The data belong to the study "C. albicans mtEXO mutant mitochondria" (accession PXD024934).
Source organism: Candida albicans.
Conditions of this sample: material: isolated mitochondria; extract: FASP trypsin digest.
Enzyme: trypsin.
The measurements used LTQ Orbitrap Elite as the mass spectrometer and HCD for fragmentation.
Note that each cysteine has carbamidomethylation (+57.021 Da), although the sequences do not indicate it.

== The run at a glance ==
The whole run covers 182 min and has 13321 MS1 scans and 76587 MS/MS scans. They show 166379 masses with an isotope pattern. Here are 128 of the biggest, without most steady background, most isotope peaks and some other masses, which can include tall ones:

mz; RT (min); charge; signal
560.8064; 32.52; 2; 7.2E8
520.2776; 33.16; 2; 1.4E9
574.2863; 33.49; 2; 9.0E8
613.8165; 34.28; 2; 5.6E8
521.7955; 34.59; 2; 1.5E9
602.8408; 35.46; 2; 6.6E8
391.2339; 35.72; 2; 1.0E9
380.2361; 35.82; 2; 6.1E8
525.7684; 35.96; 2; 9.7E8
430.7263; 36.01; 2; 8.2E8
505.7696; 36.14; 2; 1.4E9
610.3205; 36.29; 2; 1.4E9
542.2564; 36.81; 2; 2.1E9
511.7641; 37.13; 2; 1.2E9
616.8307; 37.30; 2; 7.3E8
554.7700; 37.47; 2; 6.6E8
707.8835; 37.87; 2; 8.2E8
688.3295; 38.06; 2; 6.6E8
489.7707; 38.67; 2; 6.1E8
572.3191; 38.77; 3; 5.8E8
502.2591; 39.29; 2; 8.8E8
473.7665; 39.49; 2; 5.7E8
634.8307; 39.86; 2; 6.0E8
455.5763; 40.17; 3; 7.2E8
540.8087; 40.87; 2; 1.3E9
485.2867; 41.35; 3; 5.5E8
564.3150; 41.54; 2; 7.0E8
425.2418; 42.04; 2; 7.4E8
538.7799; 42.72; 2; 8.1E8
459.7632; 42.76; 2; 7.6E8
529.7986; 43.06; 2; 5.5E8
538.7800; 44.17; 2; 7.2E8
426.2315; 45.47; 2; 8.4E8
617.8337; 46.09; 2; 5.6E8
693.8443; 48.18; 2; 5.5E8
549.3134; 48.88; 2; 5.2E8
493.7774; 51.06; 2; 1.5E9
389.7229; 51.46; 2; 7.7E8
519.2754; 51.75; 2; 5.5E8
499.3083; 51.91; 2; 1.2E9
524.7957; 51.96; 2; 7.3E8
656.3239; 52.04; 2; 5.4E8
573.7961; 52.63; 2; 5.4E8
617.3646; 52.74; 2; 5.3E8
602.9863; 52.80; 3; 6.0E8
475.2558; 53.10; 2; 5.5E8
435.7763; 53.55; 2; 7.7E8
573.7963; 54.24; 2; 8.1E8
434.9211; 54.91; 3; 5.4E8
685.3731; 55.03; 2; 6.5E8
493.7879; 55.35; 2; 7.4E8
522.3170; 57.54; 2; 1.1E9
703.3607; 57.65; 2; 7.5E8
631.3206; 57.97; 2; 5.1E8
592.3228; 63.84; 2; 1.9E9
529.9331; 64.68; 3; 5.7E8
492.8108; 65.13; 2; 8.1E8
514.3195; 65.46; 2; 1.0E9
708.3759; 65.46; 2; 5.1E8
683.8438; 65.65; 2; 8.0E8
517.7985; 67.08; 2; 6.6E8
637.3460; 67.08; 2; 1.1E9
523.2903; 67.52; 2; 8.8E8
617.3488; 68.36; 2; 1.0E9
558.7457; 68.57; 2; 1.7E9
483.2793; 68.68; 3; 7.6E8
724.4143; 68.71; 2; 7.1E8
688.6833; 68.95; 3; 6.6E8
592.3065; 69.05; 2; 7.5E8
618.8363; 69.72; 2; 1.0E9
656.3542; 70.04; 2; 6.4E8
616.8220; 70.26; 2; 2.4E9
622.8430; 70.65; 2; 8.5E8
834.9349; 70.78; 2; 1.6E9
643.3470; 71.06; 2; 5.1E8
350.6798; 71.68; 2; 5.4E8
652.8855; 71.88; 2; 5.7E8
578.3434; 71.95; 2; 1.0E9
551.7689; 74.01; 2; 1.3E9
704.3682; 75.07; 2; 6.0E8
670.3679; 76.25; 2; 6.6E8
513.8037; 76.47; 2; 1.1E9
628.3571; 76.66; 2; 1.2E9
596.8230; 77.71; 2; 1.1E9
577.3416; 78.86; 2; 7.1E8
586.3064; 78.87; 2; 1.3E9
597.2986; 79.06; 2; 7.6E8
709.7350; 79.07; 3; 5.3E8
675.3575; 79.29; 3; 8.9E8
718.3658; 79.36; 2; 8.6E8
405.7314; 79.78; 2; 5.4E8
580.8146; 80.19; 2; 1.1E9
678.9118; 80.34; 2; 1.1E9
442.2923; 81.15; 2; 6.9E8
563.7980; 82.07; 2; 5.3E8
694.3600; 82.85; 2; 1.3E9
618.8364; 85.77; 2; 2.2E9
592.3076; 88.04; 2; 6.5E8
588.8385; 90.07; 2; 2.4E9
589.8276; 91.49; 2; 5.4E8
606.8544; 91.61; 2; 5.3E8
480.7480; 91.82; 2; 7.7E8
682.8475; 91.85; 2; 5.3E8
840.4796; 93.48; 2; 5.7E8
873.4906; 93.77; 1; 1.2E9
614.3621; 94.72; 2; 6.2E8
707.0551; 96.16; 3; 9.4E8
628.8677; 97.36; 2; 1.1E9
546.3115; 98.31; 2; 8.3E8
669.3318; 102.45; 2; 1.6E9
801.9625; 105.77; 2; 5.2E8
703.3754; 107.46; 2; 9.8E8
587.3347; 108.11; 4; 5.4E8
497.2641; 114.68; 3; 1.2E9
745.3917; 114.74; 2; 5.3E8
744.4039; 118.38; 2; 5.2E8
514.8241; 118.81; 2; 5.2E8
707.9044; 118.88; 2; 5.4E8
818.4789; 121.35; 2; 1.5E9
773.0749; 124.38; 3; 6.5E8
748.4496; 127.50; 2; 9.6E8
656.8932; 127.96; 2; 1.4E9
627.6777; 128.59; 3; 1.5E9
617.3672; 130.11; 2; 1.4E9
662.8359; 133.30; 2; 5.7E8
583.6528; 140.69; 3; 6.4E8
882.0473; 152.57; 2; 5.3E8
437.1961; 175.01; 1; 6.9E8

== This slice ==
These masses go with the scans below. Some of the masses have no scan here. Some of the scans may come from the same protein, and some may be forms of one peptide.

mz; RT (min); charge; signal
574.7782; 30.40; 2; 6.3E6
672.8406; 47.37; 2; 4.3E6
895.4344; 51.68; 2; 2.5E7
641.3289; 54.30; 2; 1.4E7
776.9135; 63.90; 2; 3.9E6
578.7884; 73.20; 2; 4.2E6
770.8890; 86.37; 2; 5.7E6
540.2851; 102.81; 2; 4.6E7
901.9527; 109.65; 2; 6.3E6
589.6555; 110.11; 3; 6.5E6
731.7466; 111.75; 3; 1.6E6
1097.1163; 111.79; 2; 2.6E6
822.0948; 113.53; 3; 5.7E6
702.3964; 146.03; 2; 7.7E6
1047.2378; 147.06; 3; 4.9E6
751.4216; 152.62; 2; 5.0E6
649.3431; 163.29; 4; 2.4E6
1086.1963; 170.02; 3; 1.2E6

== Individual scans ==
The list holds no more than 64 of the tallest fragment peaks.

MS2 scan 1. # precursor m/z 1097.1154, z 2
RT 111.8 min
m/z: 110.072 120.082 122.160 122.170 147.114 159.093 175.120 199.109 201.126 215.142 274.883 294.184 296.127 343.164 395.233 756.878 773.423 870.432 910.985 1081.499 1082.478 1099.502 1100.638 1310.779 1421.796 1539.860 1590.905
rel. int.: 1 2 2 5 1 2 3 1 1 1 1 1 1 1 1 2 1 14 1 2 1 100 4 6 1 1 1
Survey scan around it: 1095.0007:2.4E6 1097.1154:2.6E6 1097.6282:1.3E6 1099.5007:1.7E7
Leading candidate: LNDPTLTQPLPSSSQIQLIK (0.90)
Annotation: [(147.114, "y1"), (1100.638, "y10"), (1310.779, "y12"), (343.164, "b3")]

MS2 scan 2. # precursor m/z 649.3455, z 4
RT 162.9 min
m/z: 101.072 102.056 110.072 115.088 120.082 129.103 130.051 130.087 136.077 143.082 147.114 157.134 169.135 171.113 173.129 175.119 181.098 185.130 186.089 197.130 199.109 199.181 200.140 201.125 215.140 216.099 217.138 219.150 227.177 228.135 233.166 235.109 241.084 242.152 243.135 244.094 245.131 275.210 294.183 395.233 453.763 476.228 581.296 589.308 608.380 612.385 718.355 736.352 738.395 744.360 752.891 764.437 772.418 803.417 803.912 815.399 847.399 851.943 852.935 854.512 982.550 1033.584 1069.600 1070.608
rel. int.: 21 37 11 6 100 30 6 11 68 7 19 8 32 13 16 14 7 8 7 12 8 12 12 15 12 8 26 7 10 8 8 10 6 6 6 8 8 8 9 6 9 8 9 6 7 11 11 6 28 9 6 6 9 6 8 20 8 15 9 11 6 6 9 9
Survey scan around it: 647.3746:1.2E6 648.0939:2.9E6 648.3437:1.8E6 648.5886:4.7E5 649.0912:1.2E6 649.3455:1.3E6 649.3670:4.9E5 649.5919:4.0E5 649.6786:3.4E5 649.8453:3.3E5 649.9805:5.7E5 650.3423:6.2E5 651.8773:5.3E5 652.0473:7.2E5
Leading candidate: no reliable match

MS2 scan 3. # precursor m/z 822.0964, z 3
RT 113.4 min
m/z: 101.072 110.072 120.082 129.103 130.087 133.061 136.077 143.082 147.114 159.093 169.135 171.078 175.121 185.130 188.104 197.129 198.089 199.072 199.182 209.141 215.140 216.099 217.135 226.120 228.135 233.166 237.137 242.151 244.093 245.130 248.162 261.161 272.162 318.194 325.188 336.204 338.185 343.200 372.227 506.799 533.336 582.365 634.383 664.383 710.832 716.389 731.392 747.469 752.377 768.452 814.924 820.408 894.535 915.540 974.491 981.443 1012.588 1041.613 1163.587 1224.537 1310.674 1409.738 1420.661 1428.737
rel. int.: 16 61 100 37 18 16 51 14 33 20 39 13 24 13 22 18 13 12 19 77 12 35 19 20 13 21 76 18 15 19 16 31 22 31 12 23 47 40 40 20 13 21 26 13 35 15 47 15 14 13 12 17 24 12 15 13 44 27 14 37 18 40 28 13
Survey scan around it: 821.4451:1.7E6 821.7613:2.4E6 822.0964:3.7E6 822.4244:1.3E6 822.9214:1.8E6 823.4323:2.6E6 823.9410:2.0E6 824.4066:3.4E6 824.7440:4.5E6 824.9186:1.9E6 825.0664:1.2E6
Leading candidate: unassigned

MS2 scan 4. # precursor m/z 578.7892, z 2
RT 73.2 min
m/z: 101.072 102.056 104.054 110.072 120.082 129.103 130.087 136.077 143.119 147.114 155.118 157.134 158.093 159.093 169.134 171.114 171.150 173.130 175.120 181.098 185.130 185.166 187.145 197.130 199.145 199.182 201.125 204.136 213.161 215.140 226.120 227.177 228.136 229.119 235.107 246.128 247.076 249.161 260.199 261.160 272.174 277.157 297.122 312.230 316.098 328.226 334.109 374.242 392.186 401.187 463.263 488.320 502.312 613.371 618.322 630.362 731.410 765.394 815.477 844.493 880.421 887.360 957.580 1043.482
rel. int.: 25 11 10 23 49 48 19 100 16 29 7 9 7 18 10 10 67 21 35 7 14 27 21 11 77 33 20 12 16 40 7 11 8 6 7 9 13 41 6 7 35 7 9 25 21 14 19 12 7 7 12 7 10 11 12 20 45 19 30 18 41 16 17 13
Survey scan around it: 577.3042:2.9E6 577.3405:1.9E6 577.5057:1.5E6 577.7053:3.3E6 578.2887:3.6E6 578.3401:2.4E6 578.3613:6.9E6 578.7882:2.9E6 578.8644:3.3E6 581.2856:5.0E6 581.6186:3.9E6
Leading candidate: LYDFSQVER (0.99)
Annotation: [(175.120, "y1"), (618.322, "y5"), (765.394, "y6"), (880.421, "y7"), (1043.482, "y8"), (277.157, "b2"), (392.186, "b3"), (158.093, "y1-NH3"), (249.161, "a2"), (101.072, "imm(Q)"), (102.056, "imm(E)"), (120.082, "imm(F)"), (136.077, "imm(Y)")]
Another precursor seems to contribute: VVLITGAGAGLGK/2 at m/z 578.36, with y1 147.114, b2 199.145, y2 204.136, b3 312.230, y4 374.242, y8 630.362, y9 731.410, y10 844.493, y11 957.580

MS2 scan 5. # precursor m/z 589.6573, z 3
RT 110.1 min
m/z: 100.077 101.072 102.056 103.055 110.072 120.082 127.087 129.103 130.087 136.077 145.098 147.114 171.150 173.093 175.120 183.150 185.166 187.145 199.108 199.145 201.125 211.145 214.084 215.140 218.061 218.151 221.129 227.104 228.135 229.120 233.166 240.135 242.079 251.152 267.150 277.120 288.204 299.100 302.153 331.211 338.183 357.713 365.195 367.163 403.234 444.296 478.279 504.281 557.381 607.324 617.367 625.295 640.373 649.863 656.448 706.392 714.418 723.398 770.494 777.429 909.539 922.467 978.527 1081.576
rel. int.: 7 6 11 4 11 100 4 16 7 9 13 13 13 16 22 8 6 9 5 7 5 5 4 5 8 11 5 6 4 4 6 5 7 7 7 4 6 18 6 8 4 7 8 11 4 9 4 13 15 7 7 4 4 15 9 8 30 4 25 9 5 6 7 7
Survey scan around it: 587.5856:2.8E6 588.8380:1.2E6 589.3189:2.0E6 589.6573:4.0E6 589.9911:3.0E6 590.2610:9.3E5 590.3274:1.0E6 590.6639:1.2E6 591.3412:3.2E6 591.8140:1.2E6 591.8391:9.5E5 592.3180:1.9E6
Leading candidate: IHNIEVAFEPLTLDR (0.99)
Annotation: [(175.120, "y1"), (403.234, "y3"), (504.281, "y4"), (617.367, "y5"), (714.418, "y6"), (357.713, "y6²⁺"), (251.152, "b2"), (365.195, "b3"), (478.279, "b4"), (607.324, "b5"), (706.392, "b6"), (777.429, "b7"), (102.056, "imm(E)"), (110.072, "imm(H)"), (120.082, "imm(F)")]

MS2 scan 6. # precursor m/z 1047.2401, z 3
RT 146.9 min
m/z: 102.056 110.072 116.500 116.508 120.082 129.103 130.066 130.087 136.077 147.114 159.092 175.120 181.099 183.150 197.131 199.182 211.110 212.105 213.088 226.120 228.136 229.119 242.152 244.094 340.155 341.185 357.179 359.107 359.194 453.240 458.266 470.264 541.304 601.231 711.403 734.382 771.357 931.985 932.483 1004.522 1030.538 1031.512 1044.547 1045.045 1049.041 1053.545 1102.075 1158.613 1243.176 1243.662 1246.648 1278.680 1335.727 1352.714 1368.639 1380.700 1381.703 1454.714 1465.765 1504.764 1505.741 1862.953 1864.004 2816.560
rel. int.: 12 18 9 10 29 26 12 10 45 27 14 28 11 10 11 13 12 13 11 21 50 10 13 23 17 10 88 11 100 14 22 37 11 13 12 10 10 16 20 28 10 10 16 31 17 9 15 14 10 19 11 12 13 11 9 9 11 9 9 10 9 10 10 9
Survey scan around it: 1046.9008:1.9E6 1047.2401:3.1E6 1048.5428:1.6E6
Leading candidate: LNEILAGLIN(deam)PQPQSHQDGSLGLATLVPDK (0.40); else LNEILAGLINPQPQSHQDGSLGLATLVPDK via the M+1 peak (0.40)
Annotation (first sequence): [(147.114, "y1"), (359.194, "y3"), (458.266, "y4"), (1862.953, "y18"), (931.985, "y18²⁺"), (1044.547, "y20²⁺"), (1102.075, "y21²⁺"), (1158.613, "y22²⁺"), (1243.662, "y24²⁺"), (1335.727, "y26²⁺"), (228.136, "b2"), (357.179, "b3"), (470.264, "b4"), (711.403, "b7"), (129.103, "y1-H2O"), (130.087, "y1-NH3"), (341.185, "y3-H2O"), (1504.764, "y29-H2O²⁺"), (211.110, "b2-NH3"), (340.155, "b3-NH3"), (453.240, "b4-NH3"), (1049.041, "b20-NH3²⁺"), (197.131, "int VP"), (213.088, "int N(deam)P"), (226.120, "int PQ"), (229.119, "int IN(deam)"), (242.152, "int LAG"), (244.094, "int NE"), (102.056, "imm(E)"), (110.072, "imm(H)"), (932.483, "y18²⁺ iso1"), (1045.045, "y20²⁺ iso1")]

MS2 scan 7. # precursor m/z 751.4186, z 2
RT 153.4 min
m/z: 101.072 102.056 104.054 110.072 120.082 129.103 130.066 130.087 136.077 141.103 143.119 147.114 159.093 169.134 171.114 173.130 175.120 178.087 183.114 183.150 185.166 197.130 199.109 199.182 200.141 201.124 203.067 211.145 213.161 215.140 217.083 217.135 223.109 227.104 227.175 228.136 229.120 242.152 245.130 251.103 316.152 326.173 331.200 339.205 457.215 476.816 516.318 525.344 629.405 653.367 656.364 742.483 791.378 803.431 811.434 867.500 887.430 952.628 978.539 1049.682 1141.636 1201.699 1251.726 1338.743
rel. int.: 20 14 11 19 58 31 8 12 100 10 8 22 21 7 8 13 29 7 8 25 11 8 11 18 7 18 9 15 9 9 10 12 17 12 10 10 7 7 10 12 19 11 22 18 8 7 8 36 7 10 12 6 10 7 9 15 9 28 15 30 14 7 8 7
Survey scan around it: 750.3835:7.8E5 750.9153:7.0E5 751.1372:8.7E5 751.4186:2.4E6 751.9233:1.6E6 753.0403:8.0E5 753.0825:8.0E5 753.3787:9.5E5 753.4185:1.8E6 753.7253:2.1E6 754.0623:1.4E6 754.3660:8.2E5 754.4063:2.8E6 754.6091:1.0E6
Leading candidate: YSDSPPLLLLLDR (0.99)
Annotation: [(175.120, "y1"), (516.318, "y4"), (629.405, "y5"), (742.483, "y6"), (952.628, "y8"), (476.816, "y8²⁺"), (1049.682, "y9"), (525.344, "y9²⁺"), (1251.726, "y11"), (251.103, "b2"), (223.109, "a2"), (136.077, "imm(Y)")]

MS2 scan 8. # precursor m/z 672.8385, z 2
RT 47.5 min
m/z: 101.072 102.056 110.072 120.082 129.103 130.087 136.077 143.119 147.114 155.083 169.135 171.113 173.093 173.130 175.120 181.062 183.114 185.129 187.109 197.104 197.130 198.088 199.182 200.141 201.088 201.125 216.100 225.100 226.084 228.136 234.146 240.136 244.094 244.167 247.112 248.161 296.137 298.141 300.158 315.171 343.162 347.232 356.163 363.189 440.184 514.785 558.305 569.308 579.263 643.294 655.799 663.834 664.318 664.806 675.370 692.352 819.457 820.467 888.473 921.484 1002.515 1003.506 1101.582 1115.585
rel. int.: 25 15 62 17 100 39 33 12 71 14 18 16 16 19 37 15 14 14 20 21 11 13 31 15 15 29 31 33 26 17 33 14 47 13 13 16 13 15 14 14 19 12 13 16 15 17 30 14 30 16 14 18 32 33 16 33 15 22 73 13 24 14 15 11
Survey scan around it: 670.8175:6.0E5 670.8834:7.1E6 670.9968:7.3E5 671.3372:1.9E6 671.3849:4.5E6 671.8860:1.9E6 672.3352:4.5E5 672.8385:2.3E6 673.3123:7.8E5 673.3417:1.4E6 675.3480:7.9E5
Leading candidate: QDVNPVLSESEK (0.99)
Annotation: [(147.114, "y1"), (363.189, "y3"), (579.263, "y5"), (692.352, "y6"), (888.473, "y8"), (1002.515, "y9"), (1101.582, "y10"), (244.094, "b2"), (343.162, "b3"), (129.103, "y1-H2O"), (130.087, "y1-NH3"), (226.084, "b2-H2O"), (440.184, "b4-NH3"), (101.072, "a1"), (216.100, "a2"), (315.171, "a3"), (663.834, "parent-H2O²⁺"), (664.318, "parent-NH3²⁺"), (102.056, "imm(E)")]

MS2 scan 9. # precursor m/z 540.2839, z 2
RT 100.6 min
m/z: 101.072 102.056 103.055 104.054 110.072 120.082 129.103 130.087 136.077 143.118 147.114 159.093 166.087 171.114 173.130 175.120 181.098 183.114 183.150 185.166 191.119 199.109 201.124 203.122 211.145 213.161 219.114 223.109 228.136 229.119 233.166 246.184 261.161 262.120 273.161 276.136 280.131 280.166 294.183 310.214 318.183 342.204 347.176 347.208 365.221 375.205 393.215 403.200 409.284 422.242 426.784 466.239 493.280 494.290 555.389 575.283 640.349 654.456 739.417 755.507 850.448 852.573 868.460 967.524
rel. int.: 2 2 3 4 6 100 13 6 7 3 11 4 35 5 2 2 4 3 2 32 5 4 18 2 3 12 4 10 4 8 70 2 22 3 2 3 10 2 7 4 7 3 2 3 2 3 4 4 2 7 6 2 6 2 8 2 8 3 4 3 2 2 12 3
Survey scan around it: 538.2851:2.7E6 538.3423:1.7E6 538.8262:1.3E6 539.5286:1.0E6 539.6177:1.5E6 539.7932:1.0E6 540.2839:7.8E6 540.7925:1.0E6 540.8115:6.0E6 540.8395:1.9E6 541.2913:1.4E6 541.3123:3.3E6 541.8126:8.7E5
Leading candidate: not identified
Part of the spectrum fits: IVEVFAGAFK/2 at m/z 540.81, with y1 147.114, b2 213.161, y2 294.183, b3 342.204, y3 365.221, y4 422.242, y5 493.280, y6 640.349, y7 739.417, y8 868.460, y9 967.524

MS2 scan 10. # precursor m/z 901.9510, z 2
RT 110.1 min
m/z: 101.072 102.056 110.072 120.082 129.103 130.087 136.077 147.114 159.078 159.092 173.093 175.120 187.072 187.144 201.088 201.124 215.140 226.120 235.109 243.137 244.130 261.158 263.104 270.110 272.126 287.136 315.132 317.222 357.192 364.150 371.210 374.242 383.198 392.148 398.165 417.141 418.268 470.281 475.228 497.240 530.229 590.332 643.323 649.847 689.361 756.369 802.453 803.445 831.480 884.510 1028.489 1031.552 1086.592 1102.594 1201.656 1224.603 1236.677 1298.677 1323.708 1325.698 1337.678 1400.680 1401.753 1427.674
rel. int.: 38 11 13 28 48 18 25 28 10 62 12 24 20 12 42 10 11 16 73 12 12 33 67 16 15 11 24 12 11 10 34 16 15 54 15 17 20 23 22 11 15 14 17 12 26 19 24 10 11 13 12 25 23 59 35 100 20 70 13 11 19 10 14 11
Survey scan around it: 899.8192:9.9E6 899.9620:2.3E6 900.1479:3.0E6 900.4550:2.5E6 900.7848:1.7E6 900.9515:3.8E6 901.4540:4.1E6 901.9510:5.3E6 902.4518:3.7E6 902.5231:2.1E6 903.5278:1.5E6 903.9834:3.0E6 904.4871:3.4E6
Leading candidate: not identified

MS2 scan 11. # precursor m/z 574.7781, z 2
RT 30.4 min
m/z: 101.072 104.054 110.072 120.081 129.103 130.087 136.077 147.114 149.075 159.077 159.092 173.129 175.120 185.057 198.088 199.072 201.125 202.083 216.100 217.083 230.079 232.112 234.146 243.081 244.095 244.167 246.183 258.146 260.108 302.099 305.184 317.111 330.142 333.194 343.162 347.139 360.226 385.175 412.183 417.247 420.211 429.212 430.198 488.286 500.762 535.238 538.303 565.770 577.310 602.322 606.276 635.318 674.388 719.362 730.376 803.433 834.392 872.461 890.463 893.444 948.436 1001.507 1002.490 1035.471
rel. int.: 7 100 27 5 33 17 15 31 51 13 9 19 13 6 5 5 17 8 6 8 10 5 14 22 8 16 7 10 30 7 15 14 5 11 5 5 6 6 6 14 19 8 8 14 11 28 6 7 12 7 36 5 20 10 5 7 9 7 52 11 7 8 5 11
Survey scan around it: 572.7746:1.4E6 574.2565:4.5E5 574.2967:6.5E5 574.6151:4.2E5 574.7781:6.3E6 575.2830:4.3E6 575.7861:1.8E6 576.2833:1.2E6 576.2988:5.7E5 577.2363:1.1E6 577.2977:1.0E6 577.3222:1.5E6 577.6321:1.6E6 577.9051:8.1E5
Leading candidate: SNLDIEENSK (0.99)
Annotation: [(147.114, "y1"), (234.146, "y2"), (606.276, "y5"), (719.362, "y6"), (834.392, "y7"), (202.083, "b2"), (430.198, "b4"), (129.103, "y1-H2O"), (130.087, "y1-NH3"), (185.057, "b2-NH3"), (412.183, "b4-H2O"), (565.770, "parent-H2O²⁺")]

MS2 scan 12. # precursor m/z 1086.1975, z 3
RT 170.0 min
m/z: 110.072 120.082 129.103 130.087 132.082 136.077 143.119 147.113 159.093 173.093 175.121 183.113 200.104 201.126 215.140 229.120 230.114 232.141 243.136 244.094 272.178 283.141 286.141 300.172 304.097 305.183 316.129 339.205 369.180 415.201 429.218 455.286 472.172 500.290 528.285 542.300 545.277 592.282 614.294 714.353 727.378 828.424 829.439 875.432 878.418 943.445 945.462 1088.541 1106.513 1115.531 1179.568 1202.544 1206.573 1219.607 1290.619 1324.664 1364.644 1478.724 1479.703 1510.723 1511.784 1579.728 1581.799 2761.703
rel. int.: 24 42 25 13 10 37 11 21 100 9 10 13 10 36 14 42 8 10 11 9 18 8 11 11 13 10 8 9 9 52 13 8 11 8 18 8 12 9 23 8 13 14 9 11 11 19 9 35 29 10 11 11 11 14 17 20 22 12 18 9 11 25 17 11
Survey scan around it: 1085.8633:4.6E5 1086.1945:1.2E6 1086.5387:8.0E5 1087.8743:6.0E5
Leading candidate: VEWILSDLACSSNSITSTALYDTLGHDASK via the M+2 peak (0.95)
Annotation: [(147.113, "y1"), (305.183, "y3"), (614.294, "y6"), (727.378, "y7"), (828.424, "y8"), (943.445, "y9"), (1106.513, "y10"), (1219.607, "y11"), (1290.619, "y12"), (1478.724, "y14"), (1206.573, "y23²⁺"), (229.120, "b2"), (415.201, "b3"), (528.285, "b4"), (129.103, "y1-H2O"), (130.087, "y1-NH3"), (201.126, "a2"), (500.290, "a4"), (173.093, "int TA"), (215.140, "int IT"), (272.178, "int WI-CO"), (300.172, "int WI"), (316.129, "int EW"), (429.218, "int EWI"), (542.300, "int EWIL"), (110.072, "imm(H)"), (136.077, "imm(Y)"), (159.093, "imm(W)")]

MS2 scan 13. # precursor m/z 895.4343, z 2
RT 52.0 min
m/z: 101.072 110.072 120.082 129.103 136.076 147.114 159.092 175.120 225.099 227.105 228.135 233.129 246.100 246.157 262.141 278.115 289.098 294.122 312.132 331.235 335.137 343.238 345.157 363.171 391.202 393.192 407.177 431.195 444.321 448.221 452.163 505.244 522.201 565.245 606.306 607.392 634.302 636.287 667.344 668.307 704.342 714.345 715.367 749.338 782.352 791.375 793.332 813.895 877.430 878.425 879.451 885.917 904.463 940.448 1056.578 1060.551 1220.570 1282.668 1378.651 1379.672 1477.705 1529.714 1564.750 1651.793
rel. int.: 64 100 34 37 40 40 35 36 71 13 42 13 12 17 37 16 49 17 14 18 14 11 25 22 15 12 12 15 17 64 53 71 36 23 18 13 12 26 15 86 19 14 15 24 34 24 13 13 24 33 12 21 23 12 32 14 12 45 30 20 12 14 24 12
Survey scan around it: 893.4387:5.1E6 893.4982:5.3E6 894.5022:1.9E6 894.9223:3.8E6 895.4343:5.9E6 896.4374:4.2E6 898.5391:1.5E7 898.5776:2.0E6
Leading candidate: HSSVGTCGVISPTMEAR via the M+1 peak (0.90)
Annotation: [(175.120, "y1"), (246.157, "y2"), (704.342, "y6"), (791.375, "y7"), (904.463, "y8"), (1060.551, "y10"), (1378.651, "y13"), (1564.750, "y15"), (1651.793, "y16"), (225.099, "b2"), (312.132, "b3"), (294.122, "b3-H2O"), (393.192, "b4-H2O"), (885.917, "parent-H2O²⁺"), (110.072, "imm(H)")]

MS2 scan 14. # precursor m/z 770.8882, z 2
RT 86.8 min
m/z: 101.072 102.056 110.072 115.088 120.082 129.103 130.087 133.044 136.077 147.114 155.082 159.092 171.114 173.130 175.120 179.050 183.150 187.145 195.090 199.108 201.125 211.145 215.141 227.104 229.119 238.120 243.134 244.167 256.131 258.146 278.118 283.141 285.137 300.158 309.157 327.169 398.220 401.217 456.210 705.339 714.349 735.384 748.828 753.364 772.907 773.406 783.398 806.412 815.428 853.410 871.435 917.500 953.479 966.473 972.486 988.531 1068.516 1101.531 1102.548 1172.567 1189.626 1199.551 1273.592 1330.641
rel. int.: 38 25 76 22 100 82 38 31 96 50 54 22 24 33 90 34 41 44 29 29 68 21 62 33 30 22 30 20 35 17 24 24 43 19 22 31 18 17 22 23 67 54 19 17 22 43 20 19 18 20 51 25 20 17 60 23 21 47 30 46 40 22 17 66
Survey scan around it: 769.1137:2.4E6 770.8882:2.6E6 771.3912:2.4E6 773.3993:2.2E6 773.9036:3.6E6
Leading candidate: IPGTAETGFSEIYR (0.99)
Annotation: [(175.120, "y1"), (871.435, "y7"), (972.486, "y8"), (1101.531, "y9"), (1172.567, "y10"), (1330.641, "y12"), (714.349, "y13²⁺"), (211.145, "b2"), (705.339, "y13-H2O²⁺"), (183.150, "a2"), (238.120, "int PGT-H2O"), (256.131, "int PGT"), (327.169, "int PGTA"), (456.210, "int PGTAE"), (102.056, "imm(E)"), (120.082, "imm(F)"), (136.077, "imm(Y)")]

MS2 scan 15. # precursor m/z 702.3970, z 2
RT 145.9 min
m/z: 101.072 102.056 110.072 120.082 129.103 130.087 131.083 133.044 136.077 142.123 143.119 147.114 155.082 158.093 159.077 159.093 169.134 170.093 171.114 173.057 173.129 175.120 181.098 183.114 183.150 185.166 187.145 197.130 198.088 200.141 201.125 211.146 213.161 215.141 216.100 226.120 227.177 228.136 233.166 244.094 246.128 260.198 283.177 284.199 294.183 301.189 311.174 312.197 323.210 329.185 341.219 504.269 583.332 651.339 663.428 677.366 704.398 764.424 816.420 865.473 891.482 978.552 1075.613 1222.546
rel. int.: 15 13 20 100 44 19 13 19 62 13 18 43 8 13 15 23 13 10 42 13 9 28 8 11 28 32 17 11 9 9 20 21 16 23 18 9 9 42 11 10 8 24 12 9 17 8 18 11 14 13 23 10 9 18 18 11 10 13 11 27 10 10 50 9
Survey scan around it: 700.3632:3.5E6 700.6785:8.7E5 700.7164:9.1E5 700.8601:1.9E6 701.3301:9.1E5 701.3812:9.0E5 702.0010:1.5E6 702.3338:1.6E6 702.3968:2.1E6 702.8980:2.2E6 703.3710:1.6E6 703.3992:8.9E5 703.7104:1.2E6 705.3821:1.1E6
Leading candidate: LGGTPLTLFEDLK (0.99)
Annotation: [(147.114, "y1"), (260.198, "y2"), (504.269, "y4"), (651.339, "y5"), (764.424, "y6"), (865.473, "y7"), (978.552, "y8"), (1075.613, "y9"), (171.114, "b2"), (228.136, "b3"), (329.185, "b4"), (129.103, "y1-H2O"), (130.087, "y1-NH3"), (311.174, "b4-H2O"), (143.119, "a2"), (200.141, "a3"), (301.189, "a4"), (198.088, "int GGT-H2O"), (216.100, "int GGT"), (102.056, "imm(E)"), (120.082, "imm(F)")]

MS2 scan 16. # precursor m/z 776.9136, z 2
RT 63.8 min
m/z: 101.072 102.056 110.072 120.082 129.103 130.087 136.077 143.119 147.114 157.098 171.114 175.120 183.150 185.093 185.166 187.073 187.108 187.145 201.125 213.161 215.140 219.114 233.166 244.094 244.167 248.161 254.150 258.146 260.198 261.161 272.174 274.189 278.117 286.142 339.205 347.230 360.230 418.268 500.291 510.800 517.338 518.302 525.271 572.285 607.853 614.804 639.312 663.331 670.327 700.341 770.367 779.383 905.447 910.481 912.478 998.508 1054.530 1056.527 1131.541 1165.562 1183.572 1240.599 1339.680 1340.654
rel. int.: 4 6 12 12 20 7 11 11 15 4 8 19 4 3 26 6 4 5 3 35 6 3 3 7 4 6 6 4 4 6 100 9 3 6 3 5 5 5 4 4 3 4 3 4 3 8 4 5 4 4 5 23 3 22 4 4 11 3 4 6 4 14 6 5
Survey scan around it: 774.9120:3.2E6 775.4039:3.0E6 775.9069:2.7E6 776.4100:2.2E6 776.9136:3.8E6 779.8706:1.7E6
Leading candidate: unknown

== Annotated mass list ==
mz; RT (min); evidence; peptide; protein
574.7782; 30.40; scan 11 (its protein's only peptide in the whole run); SNLDIEENSK; DNA replication regulator Sld3 C-terminal domain-containing protein (A0A1D8PKJ1) (rests on one peptide)
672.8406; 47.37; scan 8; QDVNPVLSESEK; Vacuolar protein sorting-associated protein 45 (A0A1D8PQ45)
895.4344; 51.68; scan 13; HSSVGTCGVISPTMEAR via the M+1 peak; FAA2-3
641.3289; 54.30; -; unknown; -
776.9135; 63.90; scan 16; unknown; -
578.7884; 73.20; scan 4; LYDFSQVER; FAA2-3
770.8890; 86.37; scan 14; IPGTAETGFSEIYR; FAA2-3
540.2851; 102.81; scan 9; unknown; -
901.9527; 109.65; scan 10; unknown; -
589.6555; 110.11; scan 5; IHNIEVAFEPLTLDR; FAA2-3
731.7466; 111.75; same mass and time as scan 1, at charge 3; LNDPTLTQPLPSSSQIQLIK; Vacuolar protein sorting-associated protein 45 (A0A1D8PQ45)
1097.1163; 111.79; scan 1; LNDPTLTQPLPSSSQIQLIK; Vacuolar protein sorting-associated protein 45 (A0A1D8PQ45)
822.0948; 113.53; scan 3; unknown; -
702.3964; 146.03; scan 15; LGGTPLTLFEDLK; FAA2-3
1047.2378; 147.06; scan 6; LNEILAGLIN(deam)PQPQSHQDGSLGLATLVPDK (only a guess); Vacuolar protein sorting-associated protein 45 (A0A1D8PQ45), if the peptide is right
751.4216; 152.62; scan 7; YSDSPPLLLLLDR; Vacuolar protein sorting-associated protein 45 (A0A1D8PQ45)
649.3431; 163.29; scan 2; unknown; -
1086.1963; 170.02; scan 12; VEWILSDLACSSNSITSTALYDTLGHDASK via the M+2 peak; FAA2-3

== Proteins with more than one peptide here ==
- Scans 1, 7 and 8: 3 peptides of Vacuolar protein sorting-associated protein 45 (CAALFM_C603300CA, A0A1D8PQ45). These scans cover residues 170-181, 230-242 and 447-466 of its 652 residues. Scan 6 may belong here too.
- Scans 4, 5, 12, 13, 14 and 15: 6 peptides of Faa2-3p (FAA2-3, A0A1D8PRJ9). These scans cover residues 52-65, 183-212, 274-282, 372-384, 508-524 and 695-709 of its 746 residues.